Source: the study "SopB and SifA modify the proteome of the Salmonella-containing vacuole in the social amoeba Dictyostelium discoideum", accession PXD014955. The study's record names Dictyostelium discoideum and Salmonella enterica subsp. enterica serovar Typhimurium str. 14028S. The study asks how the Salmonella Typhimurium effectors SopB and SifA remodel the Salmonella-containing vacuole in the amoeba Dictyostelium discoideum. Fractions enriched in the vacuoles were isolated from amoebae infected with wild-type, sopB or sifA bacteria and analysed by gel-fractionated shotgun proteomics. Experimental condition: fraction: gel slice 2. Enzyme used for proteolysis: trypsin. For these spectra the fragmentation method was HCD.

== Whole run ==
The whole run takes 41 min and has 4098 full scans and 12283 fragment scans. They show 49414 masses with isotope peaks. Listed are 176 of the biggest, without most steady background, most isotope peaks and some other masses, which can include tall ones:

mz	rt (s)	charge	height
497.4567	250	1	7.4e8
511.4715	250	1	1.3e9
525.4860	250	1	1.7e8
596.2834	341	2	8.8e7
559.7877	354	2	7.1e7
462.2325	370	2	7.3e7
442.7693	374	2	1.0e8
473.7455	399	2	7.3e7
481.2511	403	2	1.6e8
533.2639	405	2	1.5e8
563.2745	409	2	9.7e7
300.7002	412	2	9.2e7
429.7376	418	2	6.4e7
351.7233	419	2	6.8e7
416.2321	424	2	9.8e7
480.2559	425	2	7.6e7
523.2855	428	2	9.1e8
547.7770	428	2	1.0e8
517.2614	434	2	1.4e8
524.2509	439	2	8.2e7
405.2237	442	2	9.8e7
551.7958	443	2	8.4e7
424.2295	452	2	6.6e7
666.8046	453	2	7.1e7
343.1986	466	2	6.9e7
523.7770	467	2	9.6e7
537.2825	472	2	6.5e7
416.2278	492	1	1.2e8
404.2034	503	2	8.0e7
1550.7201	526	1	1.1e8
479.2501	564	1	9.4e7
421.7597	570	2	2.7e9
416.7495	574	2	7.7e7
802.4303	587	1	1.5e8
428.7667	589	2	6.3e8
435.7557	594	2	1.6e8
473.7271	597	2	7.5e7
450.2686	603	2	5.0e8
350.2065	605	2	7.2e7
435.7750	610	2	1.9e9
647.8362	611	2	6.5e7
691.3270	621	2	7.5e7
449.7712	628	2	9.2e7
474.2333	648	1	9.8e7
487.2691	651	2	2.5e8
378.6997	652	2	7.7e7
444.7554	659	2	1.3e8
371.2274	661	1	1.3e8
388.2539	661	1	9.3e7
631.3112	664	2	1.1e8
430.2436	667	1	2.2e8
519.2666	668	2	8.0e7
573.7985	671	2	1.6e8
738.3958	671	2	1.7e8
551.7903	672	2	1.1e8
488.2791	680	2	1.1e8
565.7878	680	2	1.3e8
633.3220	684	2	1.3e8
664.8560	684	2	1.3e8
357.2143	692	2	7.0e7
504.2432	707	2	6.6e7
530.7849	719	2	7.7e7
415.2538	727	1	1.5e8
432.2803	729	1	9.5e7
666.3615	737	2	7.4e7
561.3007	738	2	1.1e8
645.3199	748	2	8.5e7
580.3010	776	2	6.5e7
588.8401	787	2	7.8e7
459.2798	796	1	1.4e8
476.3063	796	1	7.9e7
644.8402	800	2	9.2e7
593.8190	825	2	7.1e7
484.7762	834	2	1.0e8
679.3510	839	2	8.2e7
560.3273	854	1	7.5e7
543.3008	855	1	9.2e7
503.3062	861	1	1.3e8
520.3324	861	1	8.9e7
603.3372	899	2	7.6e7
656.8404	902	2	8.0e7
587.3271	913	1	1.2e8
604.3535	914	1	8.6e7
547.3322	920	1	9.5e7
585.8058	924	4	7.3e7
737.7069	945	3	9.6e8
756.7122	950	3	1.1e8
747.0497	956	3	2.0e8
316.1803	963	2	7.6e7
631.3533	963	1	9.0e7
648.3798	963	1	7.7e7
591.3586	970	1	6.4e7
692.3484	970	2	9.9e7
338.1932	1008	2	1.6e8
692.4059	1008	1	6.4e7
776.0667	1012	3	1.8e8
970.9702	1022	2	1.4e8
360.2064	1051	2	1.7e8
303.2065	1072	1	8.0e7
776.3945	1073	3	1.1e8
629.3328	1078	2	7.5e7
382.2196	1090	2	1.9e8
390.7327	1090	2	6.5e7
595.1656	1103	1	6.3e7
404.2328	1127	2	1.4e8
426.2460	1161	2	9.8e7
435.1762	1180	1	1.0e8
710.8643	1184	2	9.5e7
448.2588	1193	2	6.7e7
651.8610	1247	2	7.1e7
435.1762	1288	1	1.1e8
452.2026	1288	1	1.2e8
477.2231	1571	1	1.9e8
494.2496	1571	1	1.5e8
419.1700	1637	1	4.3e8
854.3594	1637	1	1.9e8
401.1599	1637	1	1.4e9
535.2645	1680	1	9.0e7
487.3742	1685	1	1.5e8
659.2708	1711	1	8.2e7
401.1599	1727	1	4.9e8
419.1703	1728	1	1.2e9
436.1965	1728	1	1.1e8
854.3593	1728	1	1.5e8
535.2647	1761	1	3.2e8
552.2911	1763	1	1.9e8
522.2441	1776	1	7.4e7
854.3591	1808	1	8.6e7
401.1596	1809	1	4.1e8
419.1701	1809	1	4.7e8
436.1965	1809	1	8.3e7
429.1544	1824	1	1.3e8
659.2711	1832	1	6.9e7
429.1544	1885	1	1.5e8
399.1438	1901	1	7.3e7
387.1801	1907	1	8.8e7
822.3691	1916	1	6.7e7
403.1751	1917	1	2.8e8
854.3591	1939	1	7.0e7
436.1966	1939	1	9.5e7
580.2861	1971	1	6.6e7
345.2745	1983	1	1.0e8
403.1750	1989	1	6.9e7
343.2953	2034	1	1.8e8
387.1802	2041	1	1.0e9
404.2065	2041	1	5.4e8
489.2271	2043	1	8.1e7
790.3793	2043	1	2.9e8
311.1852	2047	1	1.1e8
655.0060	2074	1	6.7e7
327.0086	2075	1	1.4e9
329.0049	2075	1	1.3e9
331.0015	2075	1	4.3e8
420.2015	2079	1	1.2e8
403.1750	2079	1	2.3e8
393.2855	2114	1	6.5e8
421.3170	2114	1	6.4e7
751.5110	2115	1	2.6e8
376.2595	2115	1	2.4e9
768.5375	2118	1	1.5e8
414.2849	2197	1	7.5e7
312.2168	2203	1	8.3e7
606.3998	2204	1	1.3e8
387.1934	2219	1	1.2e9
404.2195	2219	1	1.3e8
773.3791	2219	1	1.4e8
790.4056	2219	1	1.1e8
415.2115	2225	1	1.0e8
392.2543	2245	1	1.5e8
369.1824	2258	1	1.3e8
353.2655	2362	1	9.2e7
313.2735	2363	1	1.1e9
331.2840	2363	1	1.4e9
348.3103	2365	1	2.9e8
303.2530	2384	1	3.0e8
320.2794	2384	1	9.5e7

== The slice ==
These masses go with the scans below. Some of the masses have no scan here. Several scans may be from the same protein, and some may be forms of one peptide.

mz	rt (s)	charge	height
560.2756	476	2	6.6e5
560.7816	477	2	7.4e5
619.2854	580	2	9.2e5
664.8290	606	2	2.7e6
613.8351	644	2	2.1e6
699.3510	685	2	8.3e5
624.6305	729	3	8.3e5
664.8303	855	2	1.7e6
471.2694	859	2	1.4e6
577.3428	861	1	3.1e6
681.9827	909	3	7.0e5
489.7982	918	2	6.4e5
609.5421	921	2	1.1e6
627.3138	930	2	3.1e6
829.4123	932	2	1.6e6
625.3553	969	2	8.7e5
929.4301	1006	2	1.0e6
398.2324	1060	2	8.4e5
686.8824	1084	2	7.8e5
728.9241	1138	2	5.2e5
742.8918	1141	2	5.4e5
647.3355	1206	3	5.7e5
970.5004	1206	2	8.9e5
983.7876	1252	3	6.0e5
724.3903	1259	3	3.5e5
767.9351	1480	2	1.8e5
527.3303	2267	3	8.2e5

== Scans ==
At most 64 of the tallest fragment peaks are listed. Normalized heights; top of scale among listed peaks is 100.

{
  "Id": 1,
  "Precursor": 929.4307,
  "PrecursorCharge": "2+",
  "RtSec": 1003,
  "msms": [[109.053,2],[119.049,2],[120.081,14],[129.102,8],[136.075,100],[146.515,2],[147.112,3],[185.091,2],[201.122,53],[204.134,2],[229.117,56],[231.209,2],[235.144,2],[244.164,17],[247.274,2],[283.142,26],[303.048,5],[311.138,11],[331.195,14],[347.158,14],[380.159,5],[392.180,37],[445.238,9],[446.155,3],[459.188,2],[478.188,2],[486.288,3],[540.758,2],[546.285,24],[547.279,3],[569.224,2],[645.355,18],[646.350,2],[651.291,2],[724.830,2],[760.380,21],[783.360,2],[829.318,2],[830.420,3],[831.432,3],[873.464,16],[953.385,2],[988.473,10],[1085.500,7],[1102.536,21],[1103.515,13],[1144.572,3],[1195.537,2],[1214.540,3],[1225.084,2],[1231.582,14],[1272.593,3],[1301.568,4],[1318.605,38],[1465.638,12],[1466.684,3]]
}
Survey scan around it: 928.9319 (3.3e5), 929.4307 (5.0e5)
Likeliest peptide: DIYFSENDLDVTNSPK picked at isotope +1 [99%]
Source protein: EGF-like domain-containing protein (DDB_G0279485, Q54WR3)
Fragment ions: F immonium (120.081); y1-18 (129.102); Y immonium (136.075); y1 (147.112); internal SP (185.091); a2 (201.122); b2 (229.117); y2 (244.164); internal YF-28 (283.142); internal YF (311.138); y3 (331.195); b3 (392.180); y4 (445.238); internal FSEN (478.188); y5 (546.285); y6 (645.355); y12-17^2 (651.291); y13-17^2 (724.830); y7 (760.380); y8 (873.464); y10-17 (1085.500); y10 (1102.536); y11-17 (1214.540); y11 (1231.582); y12 (1318.605)

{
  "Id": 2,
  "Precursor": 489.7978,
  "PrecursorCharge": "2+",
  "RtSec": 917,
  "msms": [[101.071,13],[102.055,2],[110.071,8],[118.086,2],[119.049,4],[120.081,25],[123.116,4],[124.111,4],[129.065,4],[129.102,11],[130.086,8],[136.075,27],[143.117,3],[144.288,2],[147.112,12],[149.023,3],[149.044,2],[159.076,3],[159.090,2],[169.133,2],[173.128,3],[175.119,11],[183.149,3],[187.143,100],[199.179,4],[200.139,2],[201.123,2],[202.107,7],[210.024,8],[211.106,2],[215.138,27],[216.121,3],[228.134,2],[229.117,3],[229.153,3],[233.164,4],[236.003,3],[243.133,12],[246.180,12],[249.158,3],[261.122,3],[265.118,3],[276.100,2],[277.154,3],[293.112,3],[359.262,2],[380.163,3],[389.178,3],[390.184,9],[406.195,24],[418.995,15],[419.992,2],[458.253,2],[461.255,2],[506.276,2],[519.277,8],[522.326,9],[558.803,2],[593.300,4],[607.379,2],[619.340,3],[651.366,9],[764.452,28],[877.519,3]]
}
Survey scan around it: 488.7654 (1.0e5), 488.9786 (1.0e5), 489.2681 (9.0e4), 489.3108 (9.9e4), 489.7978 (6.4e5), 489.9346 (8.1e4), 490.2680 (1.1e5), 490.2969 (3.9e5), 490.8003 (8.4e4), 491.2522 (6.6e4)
Likeliest peptide: TLIEYIVK [99%]
Source protein: Large ribosomal subunit protein eL19 (rpl19, P14329)
Fragment ions: E immonium (102.055); y1-18 (129.102); y1-17 (130.086); Y immonium (136.075); y1 (147.112); a2 (187.143); b2 (215.138); y2-17 (229.153); internal IE (243.133); y2 (246.180); internal YI-28 (249.158); internal EY-28 (265.118); internal YI (277.154); internal EY (293.112); y3 (359.262); internal IEY (406.195); internal LIEY (519.277); y4 (522.326); y5 (651.366); y6 (764.452)

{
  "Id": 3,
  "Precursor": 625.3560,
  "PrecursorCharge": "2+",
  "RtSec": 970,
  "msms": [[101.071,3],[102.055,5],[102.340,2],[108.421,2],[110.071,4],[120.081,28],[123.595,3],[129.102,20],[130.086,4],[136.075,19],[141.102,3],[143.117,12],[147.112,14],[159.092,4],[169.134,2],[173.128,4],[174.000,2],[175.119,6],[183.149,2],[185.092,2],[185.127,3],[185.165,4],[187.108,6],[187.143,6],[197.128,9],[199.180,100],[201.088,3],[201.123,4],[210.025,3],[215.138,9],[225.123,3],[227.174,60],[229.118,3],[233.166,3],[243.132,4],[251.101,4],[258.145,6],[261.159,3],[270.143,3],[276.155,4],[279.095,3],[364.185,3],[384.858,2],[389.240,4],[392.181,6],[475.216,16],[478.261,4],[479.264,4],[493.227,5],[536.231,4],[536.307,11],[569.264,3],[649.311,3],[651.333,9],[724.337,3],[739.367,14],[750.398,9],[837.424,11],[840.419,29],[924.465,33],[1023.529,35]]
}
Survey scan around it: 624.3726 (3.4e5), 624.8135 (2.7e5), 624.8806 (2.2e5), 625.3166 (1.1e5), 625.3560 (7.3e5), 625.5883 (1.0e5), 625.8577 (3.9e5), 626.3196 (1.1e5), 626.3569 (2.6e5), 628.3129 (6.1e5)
Likeliest peptide: LIVSSVDFIEK [99%]
Source protein: Armadillo-like helical domain-containing protein (DDB_G0273101, Q556T7)
Fragment ions: E immonium (102.055); F immonium (120.081); y1-18 (129.102); y1-17 (130.086); y1 (147.112); internal VS (187.108); a2 (199.180); internal IE-28 (215.138); internal IE-18 (225.123); b2 (227.174); internal FI-28 (233.166); internal IE (243.132); y2-18 (258.145); internal FI (261.159); y2 (276.155); y3 (389.240); y4 (536.307); y5 (651.333); y6 (750.398); y7 (837.424); y8 (924.465); y9 (1023.529)

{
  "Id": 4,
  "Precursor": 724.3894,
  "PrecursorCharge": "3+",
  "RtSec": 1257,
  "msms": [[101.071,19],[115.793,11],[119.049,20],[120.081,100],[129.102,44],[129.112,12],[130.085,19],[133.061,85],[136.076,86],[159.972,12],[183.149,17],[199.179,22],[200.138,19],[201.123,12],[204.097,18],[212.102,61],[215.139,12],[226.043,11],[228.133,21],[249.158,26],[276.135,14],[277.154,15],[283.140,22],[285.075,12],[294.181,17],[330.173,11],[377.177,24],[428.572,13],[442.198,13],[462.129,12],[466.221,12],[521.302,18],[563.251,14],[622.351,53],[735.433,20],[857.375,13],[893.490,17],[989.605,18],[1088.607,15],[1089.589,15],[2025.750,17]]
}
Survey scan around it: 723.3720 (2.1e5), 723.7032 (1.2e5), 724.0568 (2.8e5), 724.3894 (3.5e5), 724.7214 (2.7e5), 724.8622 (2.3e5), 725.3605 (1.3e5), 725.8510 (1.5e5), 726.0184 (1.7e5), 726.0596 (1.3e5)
Likeliest peptide: YLFQTTQISPNAALTLNFK picked at isotope +1 [90%]
Source protein: EGF-like domain-containing protein (DDB_G0279485, Q54WR3)
Fragment ions: Q immonium (101.071); F immonium (120.081); y1-18 (129.102); y1-17 (130.085); Y immonium (136.076); a2 (249.158); b2 (277.154); internal PNA (283.140); y2 (294.181); internal FQT (377.177); y4 (521.302); y5 (622.351); y6 (735.433); y10 (1088.607)

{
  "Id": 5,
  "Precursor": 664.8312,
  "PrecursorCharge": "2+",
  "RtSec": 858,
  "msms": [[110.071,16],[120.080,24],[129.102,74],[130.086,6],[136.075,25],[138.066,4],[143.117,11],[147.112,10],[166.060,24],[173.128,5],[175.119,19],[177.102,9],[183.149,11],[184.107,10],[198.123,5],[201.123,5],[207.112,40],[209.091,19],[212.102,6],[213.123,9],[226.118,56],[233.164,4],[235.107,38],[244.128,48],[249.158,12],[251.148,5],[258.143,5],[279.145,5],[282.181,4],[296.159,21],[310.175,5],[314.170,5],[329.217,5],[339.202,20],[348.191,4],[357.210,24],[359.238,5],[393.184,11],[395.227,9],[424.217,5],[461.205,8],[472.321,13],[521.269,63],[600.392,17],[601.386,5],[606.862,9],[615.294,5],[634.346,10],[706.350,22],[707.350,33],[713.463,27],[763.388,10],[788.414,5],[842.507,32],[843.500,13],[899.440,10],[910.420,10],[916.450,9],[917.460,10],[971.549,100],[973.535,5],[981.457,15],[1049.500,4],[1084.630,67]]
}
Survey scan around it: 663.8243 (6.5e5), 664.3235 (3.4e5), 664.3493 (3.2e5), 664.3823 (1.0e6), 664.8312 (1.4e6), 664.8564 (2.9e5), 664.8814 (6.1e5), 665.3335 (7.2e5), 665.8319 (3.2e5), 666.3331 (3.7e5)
Likeliest peptide: SFIAM(ox)EIPNYK [99%]
Source protein: EGF-like domain-containing protein (DDB_G0279485, Q54WR3)
Fragment ions: F immonium (120.080); y1-18 (129.102); y1-17 (130.086); Y immonium (136.075); y1 (147.112); a2 (207.112); b2 (235.107); y2 (310.175); b3 (348.191); y3 (424.217); internal IAM(ox)E (461.205); y4 (521.269); y5 (634.346); y6 (763.388); y7 (910.420); y8 (981.457)
Likely interfering peptide: DKIEEIQLALR [z=2] - y1 (175.119); b2 (244.128); b3 (357.210); y3 (359.238); y4 (472.321); b5 (615.294); y6 (713.463); y7 (842.507); y8 (971.549); y9 (1084.630)

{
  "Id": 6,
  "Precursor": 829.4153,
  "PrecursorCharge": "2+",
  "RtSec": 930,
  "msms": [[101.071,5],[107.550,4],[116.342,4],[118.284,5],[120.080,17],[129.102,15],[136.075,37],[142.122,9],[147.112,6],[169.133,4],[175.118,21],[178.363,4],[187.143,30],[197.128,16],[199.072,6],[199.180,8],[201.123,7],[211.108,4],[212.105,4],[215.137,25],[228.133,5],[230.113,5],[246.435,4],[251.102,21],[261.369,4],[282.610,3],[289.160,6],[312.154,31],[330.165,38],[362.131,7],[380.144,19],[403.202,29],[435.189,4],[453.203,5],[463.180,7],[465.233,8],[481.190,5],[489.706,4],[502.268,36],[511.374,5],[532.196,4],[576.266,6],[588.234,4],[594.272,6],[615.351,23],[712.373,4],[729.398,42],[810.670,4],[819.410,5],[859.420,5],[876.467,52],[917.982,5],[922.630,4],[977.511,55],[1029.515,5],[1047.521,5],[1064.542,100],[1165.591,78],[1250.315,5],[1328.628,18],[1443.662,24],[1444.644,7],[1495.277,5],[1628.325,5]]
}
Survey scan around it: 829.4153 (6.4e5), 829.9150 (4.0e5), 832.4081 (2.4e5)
Likeliest peptide: LTDYTSTFNIVNNR [99%]
Source protein: EGF-like domain-containing protein (DDB_G0279485, Q54WR3)
Fragment ions: F immonium (120.080); Y immonium (136.075); y1 (175.118); a2 (187.143); b2-18 (197.128); b2 (215.137); internal NI (228.133); y2 (289.160); b3-18 (312.154); b3 (330.165); internal TDY-18 (362.131); internal TDY (380.144); y3 (403.202); internal TDYT (481.190); y4 (502.268); b5-18 (576.266); b5 (594.272); y5 (615.351); y6-17 (712.373); y6 (729.398); y7 (876.467); y8 (977.511); y9-17 (1047.521); y9 (1064.542); y10 (1165.591); y12 (1443.662)

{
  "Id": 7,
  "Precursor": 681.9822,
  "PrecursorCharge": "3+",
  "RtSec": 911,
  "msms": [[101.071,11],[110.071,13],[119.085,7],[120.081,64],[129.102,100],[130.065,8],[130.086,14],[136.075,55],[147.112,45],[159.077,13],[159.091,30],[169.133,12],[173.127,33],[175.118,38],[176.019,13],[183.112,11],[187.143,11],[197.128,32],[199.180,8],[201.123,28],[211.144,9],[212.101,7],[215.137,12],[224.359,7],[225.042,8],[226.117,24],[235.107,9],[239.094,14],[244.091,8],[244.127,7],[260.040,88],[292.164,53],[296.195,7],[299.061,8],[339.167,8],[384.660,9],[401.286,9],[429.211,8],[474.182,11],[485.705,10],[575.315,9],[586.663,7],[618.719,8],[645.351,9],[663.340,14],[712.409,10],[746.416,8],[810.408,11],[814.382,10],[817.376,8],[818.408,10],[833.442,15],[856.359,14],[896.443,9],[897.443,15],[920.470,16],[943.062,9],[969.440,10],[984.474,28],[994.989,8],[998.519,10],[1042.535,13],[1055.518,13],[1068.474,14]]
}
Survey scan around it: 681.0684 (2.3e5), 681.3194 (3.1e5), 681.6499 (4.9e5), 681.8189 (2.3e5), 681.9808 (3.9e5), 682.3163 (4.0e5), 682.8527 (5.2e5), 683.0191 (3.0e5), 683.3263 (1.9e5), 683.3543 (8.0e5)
Likeliest peptide: DKDDPNTTTASSFM(ox)DILR picked at isotope +1 [98%]
Source protein: Lysosomal dipeptide transporter MFSD1 (mfsd1, Q54HV5)
Fragment ions: F immonium (120.081); y1 (175.118); b2-18 (226.117); b2 (244.127); b7-18^2 (384.660); y3 (401.286); b4 (474.182); b9-18^2 (485.705); y5-18 (645.351); y5 (663.340); y6-64 (746.416); y6 (810.408); y7-64 (833.442); y7 (897.443); y8-64 (920.470); y8 (984.474); y9 (1055.518)

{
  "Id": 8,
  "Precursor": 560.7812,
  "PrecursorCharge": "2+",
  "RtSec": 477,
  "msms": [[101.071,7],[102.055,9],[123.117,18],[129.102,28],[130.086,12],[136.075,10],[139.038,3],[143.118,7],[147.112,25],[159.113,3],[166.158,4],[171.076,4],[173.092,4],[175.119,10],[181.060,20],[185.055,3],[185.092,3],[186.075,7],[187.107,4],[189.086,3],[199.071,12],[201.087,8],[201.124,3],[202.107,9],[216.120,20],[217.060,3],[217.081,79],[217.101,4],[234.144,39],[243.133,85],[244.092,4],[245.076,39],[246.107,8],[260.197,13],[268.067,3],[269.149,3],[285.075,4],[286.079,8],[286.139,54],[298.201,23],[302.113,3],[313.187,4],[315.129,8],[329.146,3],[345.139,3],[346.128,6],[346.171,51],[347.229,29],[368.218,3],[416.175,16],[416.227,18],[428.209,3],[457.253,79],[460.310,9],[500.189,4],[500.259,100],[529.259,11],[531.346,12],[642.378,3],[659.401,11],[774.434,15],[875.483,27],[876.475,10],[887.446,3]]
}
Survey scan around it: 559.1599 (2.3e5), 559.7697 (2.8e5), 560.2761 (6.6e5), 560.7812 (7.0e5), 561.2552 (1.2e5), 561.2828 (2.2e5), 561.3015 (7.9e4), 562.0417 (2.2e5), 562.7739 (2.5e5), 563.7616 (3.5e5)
Likeliest peptide: DETDQAIISK picked at isotope +1 [99%]
Source protein: EGF-like domain-containing protein (DDB_G0279485, Q54WR3)
Fragment ions: Q immonium (101.071); E immonium (102.055); y1-18 (129.102); y1-17 (130.086); y1 (147.112); a2 (217.081); y2 (234.144); b2 (245.076); internal QAI (313.187); internal DQA (315.129); internal TDQ (345.139); b3 (346.128); y3 (347.229); internal TDQA (416.175); y4 (460.310); y5 (531.346); y6-17 (642.378); y6 (659.401); y7 (774.434); y8 (875.483)

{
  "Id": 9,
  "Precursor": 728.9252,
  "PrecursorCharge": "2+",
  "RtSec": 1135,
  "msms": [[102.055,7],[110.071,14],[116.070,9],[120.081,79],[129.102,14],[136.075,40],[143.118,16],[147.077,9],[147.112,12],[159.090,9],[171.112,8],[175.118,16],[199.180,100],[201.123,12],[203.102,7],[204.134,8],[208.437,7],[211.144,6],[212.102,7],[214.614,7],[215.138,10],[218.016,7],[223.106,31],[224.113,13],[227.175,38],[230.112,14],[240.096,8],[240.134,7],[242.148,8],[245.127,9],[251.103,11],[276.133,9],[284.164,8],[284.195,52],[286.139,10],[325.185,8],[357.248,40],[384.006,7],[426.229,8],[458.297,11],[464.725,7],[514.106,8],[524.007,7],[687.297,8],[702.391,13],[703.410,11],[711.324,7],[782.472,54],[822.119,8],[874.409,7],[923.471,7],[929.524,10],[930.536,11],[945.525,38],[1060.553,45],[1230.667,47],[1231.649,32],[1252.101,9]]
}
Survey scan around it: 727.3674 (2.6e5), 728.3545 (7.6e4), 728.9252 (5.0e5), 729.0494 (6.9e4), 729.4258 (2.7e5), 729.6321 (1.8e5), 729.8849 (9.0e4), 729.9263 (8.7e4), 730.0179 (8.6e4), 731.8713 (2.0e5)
Likeliest peptide: ILGIDYPNLTPIK [99%]
Source protein: Superoxide-generating NADPH oxidase heavy chain subunit A (noxA, Q9XYS3)
Fragment ions: y1-18 (129.102); Y immonium (136.075); internal LG-28 (143.118); y1 (147.112); internal LG (171.112); a2 (199.180); internal PI (211.144); internal PN (212.102); internal LT (215.138); b2 (227.175); b3 (284.195); internal GID (286.139); internal PNL (325.185); y3 (357.248); internal PNLT (426.229); y4 (458.297); y7 (782.472); y9 (1060.553); y11 (1230.667)

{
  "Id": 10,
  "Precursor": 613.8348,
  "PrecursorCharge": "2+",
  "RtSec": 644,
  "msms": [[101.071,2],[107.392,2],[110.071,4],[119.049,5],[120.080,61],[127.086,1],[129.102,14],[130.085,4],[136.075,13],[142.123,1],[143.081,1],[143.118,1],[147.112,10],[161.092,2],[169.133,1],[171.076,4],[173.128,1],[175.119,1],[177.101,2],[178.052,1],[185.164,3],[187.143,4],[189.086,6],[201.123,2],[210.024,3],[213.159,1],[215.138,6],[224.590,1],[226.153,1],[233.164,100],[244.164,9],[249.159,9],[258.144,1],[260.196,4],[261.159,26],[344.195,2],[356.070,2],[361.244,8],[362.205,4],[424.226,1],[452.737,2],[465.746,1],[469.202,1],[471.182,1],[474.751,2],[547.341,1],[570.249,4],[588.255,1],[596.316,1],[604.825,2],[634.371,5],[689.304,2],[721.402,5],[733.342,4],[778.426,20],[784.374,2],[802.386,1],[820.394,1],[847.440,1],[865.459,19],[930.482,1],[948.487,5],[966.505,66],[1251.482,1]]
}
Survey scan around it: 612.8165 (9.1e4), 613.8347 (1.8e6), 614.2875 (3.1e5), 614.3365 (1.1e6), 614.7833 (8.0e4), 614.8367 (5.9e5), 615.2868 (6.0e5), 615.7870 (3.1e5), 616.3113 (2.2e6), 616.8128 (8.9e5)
Likeliest peptide: FITSGSSSVTIK [99%]
Source protein: EGF-like domain-containing protein (DDB_G0279485, Q54WR3)
Fragment ions: F immonium (120.080); y1-18 (129.102); y1-17 (130.085); y1 (147.112); internal TS-28 (161.092); internal TS-18 (171.076); internal VT-28 (173.128); internal IT-28 (187.143); internal TS (189.086); internal VT (201.123); internal IT (215.138); a2 (233.164); y2 (260.196); b2 (261.159); b3-18 (344.195); y3 (361.244); b3 (362.205); y9-18^2 (424.226); y10-18^2 (474.751); y5 (547.341); precursor-18^2 (604.825); y6 (634.371); y7 (721.402); y8 (778.426); y9-18 (847.440); y9 (865.459); y10-18 (948.487); y10 (966.505)

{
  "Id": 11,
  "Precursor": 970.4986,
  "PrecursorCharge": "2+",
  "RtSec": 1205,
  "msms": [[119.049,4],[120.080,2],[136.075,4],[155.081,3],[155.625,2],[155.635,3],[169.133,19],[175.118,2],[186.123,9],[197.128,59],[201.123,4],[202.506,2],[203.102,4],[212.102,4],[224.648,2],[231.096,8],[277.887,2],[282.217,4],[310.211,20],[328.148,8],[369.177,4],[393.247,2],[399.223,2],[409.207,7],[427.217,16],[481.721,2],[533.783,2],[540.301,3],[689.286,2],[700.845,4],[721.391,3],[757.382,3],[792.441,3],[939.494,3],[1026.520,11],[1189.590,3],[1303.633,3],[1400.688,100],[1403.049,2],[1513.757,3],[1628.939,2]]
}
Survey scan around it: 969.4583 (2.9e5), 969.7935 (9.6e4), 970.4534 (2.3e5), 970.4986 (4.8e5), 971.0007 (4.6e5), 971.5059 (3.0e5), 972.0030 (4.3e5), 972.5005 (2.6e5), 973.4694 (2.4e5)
Likeliest peptide: TEPVIPNYSFALATNFR [99%]
Source protein: EGF-like domain-containing protein (DDB_G0279485, Q54WR3)
Fragment ions: F immonium (120.080); Y immonium (136.075); internal PV-28 (169.133); y1 (175.118); internal PV (197.128); a2 (203.102); internal PN (212.102); b2 (231.096); internal PVI (310.211); b3 (328.148); a4 (399.223); b4-18 (409.207); b4 (427.217); b5 (540.301); y12^2 (700.845); y6 (721.391); y13^2 (757.382); y7 (792.441); y8 (939.494); y9 (1026.520); y10 (1189.590); y11 (1303.633); y12 (1400.688); y13 (1513.757)

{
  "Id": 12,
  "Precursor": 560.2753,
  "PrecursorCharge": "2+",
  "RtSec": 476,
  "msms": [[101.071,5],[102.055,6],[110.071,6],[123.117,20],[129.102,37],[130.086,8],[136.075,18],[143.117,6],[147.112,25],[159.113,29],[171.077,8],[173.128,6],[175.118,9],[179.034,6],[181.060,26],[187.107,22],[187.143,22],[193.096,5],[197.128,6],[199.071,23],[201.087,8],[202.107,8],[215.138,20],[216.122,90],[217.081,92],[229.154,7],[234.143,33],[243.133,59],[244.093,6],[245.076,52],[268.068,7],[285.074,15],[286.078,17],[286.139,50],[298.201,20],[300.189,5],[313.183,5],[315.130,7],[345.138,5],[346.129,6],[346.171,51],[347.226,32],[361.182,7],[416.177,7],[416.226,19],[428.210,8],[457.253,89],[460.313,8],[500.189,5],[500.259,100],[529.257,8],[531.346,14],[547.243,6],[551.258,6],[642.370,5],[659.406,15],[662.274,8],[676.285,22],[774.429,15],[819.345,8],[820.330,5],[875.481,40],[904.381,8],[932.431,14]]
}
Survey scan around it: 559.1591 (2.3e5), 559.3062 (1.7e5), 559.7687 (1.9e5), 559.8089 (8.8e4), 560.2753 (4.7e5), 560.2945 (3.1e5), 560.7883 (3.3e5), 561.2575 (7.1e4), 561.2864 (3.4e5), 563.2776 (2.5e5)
Likeliest peptide: DETDQAIISK [90%]
Source protein: EGF-like domain-containing protein (DDB_G0279485, Q54WR3)
Fragment ions: Q immonium (101.071); E immonium (102.055); y1-18 (129.102); y1-17 (130.086); y1 (147.112); a2 (217.081); y2 (234.143); b2 (245.076); internal QAI (313.183); internal DQA (315.130); internal TDQ (345.138); b3 (346.129); y3 (347.226); internal TDQA (416.177); internal DQAI (428.210); y4 (460.313); y5 (531.346); y6-17 (642.370); y6 (659.406); y7 (774.429); y8 (875.481)

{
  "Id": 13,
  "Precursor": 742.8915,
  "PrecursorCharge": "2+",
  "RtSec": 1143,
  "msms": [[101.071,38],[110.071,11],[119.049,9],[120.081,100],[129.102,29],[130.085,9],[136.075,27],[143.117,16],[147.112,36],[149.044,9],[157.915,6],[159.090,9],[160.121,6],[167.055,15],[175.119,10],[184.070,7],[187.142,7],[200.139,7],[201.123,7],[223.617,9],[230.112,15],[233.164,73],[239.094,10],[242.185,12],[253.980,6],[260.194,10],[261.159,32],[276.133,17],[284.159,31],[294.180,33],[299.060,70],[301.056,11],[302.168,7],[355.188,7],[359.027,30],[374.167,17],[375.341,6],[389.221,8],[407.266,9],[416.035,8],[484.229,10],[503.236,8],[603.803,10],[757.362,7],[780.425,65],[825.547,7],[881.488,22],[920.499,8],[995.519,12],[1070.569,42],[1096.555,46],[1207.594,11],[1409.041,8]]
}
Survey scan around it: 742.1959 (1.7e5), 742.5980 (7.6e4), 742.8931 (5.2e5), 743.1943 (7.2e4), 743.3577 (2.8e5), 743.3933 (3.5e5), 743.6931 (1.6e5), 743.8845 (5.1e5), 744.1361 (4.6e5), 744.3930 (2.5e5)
Likeliest peptide: IFQTNTPFEIFK [99%]
Source protein: Armadillo-like helical domain-containing protein (DDB_G0273101, Q556T7)
Fragment ions: Q immonium (101.071); F immonium (120.081); y1-18 (129.102); y1-17 (130.085); y1 (147.112); internal QT (230.112); a2 (233.164); b2 (261.159); internal FQ (276.133); y2 (294.180); internal PFE (374.167); b3 (389.221); y3 (407.266); y10-18^2 (603.803); y6 (780.425); y7 (881.488); y8 (995.519); y9 (1096.555); y10-17 (1207.594)

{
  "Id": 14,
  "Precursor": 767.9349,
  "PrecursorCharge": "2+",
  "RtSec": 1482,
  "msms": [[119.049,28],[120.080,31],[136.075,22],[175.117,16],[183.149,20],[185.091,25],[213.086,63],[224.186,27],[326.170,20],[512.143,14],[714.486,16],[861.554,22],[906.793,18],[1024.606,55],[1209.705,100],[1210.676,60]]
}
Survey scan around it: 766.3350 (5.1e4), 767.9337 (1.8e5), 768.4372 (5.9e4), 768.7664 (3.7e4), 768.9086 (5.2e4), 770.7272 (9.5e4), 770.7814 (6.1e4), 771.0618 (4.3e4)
Likeliest peptide: DPIGQYFTLIVLR [99%]
Source protein: Armadillo-like helical domain-containing protein (DDB_G0273101, Q556T7)
Fragment ions: F immonium (120.080); Y immonium (136.075); y1 (175.117); a2 (185.091); b2 (213.086); b3 (326.170); y6 (714.486); y7 (861.554); y8 (1024.606); y10 (1209.705)

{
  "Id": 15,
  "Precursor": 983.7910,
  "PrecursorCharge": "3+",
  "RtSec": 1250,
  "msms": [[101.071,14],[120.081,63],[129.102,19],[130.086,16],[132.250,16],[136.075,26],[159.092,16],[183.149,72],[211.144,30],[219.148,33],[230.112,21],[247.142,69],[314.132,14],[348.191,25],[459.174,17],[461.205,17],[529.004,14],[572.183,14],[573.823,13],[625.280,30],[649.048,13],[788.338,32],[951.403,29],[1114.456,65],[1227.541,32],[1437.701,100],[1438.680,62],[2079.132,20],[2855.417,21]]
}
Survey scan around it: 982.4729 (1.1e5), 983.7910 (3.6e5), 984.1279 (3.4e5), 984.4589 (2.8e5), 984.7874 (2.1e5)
Likeliest peptide: VFTPTDSGFTDNQTPILYYYGYEEK picked at isotope +1 [90%]
Source protein: EGF-like domain-containing protein (DDB_G0279485, Q54WR3)
Fragment ions: Q immonium (101.071); F immonium (120.081); y1-18 (129.102); y1-17 (130.086); Y immonium (136.075); internal PI-28 (183.149); internal PI (211.144); a2 (219.148); internal QT (230.112); b2 (247.142); internal PTD (314.132); b3 (348.191); y5 (625.280); y6 (788.338); y7 (951.403); y8 (1114.456); y9 (1227.541); y11 (1437.701)

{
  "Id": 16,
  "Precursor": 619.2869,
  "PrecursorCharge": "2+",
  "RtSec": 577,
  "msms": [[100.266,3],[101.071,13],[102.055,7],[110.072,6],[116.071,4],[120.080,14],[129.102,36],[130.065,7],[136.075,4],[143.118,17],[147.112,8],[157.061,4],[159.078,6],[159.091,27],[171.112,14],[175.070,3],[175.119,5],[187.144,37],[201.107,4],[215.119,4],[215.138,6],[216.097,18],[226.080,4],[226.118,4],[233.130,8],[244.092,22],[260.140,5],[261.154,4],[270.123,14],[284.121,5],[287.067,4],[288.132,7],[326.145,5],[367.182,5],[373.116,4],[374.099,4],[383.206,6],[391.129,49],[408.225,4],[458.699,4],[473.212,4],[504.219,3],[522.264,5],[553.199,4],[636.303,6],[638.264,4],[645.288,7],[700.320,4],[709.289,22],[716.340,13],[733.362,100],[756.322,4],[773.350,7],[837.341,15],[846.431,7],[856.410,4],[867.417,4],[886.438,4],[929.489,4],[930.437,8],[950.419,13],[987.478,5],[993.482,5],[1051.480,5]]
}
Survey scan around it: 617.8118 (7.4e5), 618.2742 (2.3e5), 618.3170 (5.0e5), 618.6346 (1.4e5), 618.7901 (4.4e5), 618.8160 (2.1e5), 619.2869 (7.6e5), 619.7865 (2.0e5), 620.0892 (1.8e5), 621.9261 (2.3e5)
Likeliest peptide: NEM(ox)IPNNFGGK picked at isotope +1 [99%]
Source protein: EGF-like domain-containing protein (DDB_G0279485, Q54WR3)
Fragment ions: E immonium (102.055); F immonium (120.080); y1-18 (129.102); y1 (147.112); a2 (216.097); b2-18 (226.080); b2 (244.092); y3 (261.154); internal PNN (326.145); y7^2 (367.182); b3-18 (373.116); b3-17 (374.099); b3 (391.129); y4 (408.225); internal PNNF (473.212); b4 (504.219); y5 (522.264); y6 (636.303); y7-17 (716.340); y7 (733.362); y8 (846.431); y9 (993.482)

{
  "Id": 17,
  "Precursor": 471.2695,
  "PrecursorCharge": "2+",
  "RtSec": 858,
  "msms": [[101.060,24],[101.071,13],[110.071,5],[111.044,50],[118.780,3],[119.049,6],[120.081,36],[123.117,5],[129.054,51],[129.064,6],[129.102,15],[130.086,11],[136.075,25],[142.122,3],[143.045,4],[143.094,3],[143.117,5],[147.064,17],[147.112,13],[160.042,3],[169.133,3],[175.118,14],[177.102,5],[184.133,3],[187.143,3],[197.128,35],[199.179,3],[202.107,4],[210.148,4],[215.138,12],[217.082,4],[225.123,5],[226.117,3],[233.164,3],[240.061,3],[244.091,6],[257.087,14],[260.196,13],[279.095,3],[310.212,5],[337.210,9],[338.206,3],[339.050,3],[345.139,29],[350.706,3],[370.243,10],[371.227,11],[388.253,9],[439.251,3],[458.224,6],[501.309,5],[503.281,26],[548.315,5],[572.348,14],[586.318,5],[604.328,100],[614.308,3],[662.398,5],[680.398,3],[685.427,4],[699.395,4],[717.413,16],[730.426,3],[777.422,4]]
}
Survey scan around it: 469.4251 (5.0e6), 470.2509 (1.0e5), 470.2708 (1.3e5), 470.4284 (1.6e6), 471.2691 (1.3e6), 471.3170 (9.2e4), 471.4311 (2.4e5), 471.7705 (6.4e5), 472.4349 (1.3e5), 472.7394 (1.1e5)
Likeliest peptide: (pyro)-QIITDQIK [99%]
Source protein: EGF-like domain-containing protein (DDB_G0279485, Q54WR3)
Fragment ions: Q immonium (101.071); y1-18 (129.102); y1-17 (130.086); y1 (147.112); a2 (197.128); b2 (225.123); y2 (260.196); a3 (310.212); b3 (338.206); internal TDQ (345.139); y3-18 (370.243); y3-17 (371.227); y3 (388.253); b4 (439.251); internal ITDQ (458.224); y4 (503.281); y5-18 (586.318); y5 (604.328); y6-18 (699.395); y6 (717.413)

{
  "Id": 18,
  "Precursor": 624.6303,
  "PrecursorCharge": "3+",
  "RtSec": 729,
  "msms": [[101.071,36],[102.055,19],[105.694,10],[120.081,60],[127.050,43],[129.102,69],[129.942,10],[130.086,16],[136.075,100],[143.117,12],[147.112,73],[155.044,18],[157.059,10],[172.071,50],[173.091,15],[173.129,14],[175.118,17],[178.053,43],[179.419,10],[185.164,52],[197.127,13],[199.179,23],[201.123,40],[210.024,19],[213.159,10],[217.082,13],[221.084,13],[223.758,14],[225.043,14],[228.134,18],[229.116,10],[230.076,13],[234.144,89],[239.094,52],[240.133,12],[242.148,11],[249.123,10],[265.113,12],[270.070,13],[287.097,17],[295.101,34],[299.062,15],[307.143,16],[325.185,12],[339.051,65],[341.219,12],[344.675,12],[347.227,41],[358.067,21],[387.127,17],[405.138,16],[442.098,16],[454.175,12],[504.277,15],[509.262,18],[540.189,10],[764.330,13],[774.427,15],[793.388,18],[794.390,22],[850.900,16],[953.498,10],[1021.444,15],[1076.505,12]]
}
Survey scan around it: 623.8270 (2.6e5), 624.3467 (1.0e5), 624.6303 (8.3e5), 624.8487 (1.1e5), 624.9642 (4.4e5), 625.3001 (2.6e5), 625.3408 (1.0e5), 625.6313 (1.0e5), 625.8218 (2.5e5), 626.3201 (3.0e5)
Compared with scan 12, the neutral mass is about 752.33 Da heavier. The peaks in common include scan 12's y1, y2, y3 and y7.
Likeliest peptide: GNDYFRDETDQAIISK [90%]
Source protein: EGF-like domain-containing protein (DDB_G0279485, Q54WR3)
Fragment ions: Q immonium (101.071); E immonium (102.055); F immonium (120.081); y1-18 (129.102); y1-17 (130.086); Y immonium (136.075); y1 (147.112); b2-17 (155.044); b2 (172.071); y2 (234.144); b3-17 (270.070); b3 (287.097); y3 (347.227); y7 (774.427); y13^2 (793.388); y14^2 (850.900)

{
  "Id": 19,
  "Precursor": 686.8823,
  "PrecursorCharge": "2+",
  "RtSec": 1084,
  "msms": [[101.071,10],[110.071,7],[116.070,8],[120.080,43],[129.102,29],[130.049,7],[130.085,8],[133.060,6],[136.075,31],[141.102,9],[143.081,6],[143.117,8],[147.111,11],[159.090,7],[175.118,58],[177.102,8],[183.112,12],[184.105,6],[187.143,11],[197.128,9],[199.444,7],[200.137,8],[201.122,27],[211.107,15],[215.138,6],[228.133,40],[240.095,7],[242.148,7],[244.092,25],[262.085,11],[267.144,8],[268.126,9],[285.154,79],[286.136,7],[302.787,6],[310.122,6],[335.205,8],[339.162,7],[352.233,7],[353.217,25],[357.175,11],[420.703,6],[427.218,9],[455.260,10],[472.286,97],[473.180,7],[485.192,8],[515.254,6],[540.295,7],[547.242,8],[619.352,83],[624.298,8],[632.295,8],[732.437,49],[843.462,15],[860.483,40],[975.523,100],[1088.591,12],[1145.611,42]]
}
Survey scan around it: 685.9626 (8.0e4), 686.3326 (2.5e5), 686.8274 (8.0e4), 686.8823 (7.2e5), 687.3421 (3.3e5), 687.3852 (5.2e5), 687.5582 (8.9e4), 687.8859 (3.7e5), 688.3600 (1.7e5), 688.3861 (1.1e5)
Likeliest peptide: LNGIDQLFPTVR [99%]
Source protein: EGF-like domain-containing protein (DDB_G0279485, Q54WR3)
Fragment ions: Q immonium (101.071); F immonium (120.080); y1 (175.118); internal TV-18 (183.112); a2 (200.137); internal TV (201.122); b2-17 (211.107); b2 (228.133); internal QL (242.148); internal DQ (244.092); b3-18 (267.144); b3-17 (268.126); b3 (285.154); internal GID (286.136); internal IDQ (357.175); y4-17 (455.260); y4 (472.286); y5 (619.352); b6-17 (624.298); y6 (732.437); y7-17 (843.462); y7 (860.483); y8 (975.523); y9 (1088.591); y10 (1145.611)

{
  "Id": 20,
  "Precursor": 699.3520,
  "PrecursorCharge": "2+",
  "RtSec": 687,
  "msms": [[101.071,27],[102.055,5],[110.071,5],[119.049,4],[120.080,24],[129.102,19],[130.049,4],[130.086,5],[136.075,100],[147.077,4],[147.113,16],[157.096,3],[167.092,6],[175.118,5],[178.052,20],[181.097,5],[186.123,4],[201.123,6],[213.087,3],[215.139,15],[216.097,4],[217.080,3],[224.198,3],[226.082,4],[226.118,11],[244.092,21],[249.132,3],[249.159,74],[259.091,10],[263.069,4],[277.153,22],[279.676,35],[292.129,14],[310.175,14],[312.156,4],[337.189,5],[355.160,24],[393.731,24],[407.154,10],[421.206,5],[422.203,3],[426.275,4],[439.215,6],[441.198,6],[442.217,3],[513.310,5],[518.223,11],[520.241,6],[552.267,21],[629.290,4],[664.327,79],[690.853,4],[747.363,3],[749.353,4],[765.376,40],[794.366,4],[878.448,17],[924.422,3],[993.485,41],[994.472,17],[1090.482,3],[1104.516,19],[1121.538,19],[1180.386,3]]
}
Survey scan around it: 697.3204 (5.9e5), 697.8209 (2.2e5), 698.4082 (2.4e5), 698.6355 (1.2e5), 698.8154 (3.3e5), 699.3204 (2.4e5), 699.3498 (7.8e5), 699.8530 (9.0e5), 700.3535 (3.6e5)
Likeliest peptide: LYQDITPQEYK [99%]
Source protein: Superoxide-generating NADPH oxidase heavy chain subunit A (noxA, Q9XYS3)
Fragment ions: Q immonium (101.071); E immonium (102.055); y1-18 (129.102); y1-17 (130.086); Y immonium (136.075); y1 (147.113); internal IT (215.139); internal QD-28 (216.097); internal PQ (226.118); internal QD (244.092); a2 (249.159); b2 (277.153); internal YQ (292.129); y2 (310.175); internal PQE (355.160); internal YQD (407.154); y3-18 (421.206); y3 (439.215); internal PQEY (518.223); b4 (520.241); y9-18^2 (552.267); y5 (664.327); y6-18 (747.363); y6 (765.376); y7 (878.448); y8 (993.485); y9-17 (1104.516); y9 (1121.538)

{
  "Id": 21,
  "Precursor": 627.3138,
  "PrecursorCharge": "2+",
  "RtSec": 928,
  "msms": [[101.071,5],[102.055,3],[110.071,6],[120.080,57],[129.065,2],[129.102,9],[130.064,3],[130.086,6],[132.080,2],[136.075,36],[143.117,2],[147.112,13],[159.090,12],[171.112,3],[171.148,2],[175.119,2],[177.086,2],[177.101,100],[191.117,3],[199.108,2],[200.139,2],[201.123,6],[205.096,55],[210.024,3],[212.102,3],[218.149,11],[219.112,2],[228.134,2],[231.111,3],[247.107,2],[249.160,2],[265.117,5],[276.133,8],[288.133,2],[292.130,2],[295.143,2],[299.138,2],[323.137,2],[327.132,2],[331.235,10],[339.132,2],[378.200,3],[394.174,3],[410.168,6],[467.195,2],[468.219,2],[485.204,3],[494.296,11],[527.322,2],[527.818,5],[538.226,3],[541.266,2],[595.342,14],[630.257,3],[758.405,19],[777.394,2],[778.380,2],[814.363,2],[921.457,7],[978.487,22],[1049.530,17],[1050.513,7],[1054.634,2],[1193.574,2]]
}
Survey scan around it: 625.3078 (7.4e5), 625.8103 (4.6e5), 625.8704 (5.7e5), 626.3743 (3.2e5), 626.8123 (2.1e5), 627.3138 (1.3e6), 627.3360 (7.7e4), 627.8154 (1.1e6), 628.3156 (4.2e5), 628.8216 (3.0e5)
Likeliest peptide: GFAGYYTYLAK [99%]
Source protein: EGF-like domain-containing protein (DDB_G0279485, Q54WR3)
Fragment ions: internal AG-28 (101.071); F immonium (120.080); internal AG (129.065); y1-18 (129.102); y1-17 (130.086); Y immonium (136.075); y1 (147.112); a2 (177.101); internal FA-28 (191.117); y2-18 (200.139); y2-17 (201.123); b2 (205.096); y2 (218.149); internal FA (219.112); internal YT-18 (247.107); internal YT (265.117); b3 (276.133); internal AGY (292.130); internal YY-28 (299.138); internal YY (327.132); y3 (331.235); internal TYL (378.200); internal GYYT (485.204); y4 (494.296); internal YTYL (541.266); y5 (595.342); y6 (758.405); y8 (978.487); y9 (1049.530)

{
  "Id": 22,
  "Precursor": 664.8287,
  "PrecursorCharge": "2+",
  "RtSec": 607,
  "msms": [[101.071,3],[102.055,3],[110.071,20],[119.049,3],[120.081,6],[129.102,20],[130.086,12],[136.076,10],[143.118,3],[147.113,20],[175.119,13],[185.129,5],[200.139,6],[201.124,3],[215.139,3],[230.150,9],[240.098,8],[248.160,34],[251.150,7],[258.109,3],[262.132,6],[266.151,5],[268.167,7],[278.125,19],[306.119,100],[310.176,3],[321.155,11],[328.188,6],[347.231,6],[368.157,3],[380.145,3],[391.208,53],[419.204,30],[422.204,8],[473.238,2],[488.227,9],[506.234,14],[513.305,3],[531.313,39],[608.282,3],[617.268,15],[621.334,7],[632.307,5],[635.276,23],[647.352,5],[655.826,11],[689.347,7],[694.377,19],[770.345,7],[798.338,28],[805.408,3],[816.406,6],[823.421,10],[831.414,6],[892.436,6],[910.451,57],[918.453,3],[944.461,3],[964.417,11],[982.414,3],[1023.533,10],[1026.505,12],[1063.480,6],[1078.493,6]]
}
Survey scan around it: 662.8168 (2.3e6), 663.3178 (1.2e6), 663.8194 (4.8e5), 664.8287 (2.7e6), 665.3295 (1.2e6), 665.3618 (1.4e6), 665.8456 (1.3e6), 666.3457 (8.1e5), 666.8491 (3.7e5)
Likeliest peptide: (pyro)-QGHISEYPSVTK [99%]
Source protein: EGF-like domain-containing protein (DDB_G0279485, Q54WR3)
Fragment ions: Q immonium (101.071); E immonium (102.055); H immonium (110.071); y1-18 (129.102); y1-17 (130.086); Y immonium (136.076); y1 (147.113); internal IS (201.124); y2-18 (230.150); y2 (248.160); internal HI (251.150); a3 (278.125); b3 (306.119); y3 (347.231); internal SEY (380.145); a4 (391.208); b4 (419.204); b5-18 (488.227); b5 (506.234); y5-18 (513.305); y5 (531.313); b6-18 (617.268); b6 (635.276); precursor-18^2 (655.826); y6 (694.377); a7 (770.345); b7 (798.338); y7-18 (805.408); y7 (823.421); y8-18 (892.436); y8 (910.451); b9-18 (964.417); y9 (1023.533); b10-18 (1063.480)

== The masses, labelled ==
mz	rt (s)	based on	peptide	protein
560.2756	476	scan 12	DETDQAIISK	EGF-like domain-containing protein (Q54WR3)
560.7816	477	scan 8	DETDQAIISK picked at isotope +1	EGF-like domain-containing protein (Q54WR3)
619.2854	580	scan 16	NEM(ox)IPNNFGGK picked at isotope +1	EGF-like domain-containing protein (Q54WR3)
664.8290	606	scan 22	(pyro)-QGHISEYPSVTK	EGF-like domain-containing protein (Q54WR3)
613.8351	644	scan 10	FITSGSSSVTIK	EGF-like domain-containing protein (Q54WR3)
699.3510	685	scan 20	LYQDITPQEYK	noxA
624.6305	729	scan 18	GNDYFRDETDQAIISK	EGF-like domain-containing protein (Q54WR3)
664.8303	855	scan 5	SFIAM(ox)EIPNYK	EGF-like domain-containing protein (Q54WR3)
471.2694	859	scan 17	(pyro)-QIITDQIK	EGF-like domain-containing protein (Q54WR3)
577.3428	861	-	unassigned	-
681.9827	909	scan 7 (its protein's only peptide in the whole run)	DKDDPNTTTASSFM(ox)DILR picked at isotope +1	mfsd1 (rests on one peptide)
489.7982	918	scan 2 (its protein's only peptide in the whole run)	TLIEYIVK	rpl19 (rests on one peptide)
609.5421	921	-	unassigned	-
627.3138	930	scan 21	GFAGYYTYLAK	EGF-like domain-containing protein (Q54WR3)
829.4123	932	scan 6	LTDYTSTFNIVNNR	EGF-like domain-containing protein (Q54WR3)
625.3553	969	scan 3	LIVSSVDFIEK	Armadillo-like helical domain-containing protein (Q556T7)
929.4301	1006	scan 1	DIYFSENDLDVTNSPK picked at isotope +1	EGF-like domain-containing protein (Q54WR3)
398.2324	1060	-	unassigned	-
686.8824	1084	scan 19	LNGIDQLFPTVR	EGF-like domain-containing protein (Q54WR3)
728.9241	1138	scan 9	ILGIDYPNLTPIK	noxA
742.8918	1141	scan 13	IFQTNTPFEIFK	Armadillo-like helical domain-containing protein (Q556T7)
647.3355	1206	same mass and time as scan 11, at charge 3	TEPVIPNYSFALATNFR	EGF-like domain-containing protein (Q54WR3)
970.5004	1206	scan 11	TEPVIPNYSFALATNFR	EGF-like domain-containing protein (Q54WR3)
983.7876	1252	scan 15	VFTPTDSGFTDNQTPILYYYGYEEK picked at isotope +1	EGF-like domain-containing protein (Q54WR3)
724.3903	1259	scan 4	YLFQTTQISPNAALTLNFK picked at isotope +1	EGF-like domain-containing protein (Q54WR3)
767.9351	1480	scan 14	DPIGQYFTLIVLR	Armadillo-like helical domain-containing protein (Q556T7)
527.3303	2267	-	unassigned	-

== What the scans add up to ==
- Scans 1, 4, 5, 6, 8, 10, 11, 12, 15, 16, 17, 18, 19, 21 and 22: 14 peptides of EGF-like domain-containing protein (DDB_G0279485, Q54WR3). These scans cover residues 26-39, 147-169, 281-299, 345-355, 439-463, 572-587, 595-611, 619-634, 782-793, 975-986, 995-1002 and 1282-1292 of its 1378 residues.
- Scans 3, 13 and 14: 3 peptides of Armadillo-like helical domain-containing protein (DDB_G0273101, Q556T7). These scans cover residues 182-192, 510-522 and 1592-1603 of its 2048 residues.
- Scans 9 and 20: 2 peptides of Superoxide-generating NADPH oxidase heavy chain subunit A (noxA, Q9XYS3). These scans cover residues 125-135 and 137-149 of its 517 residues.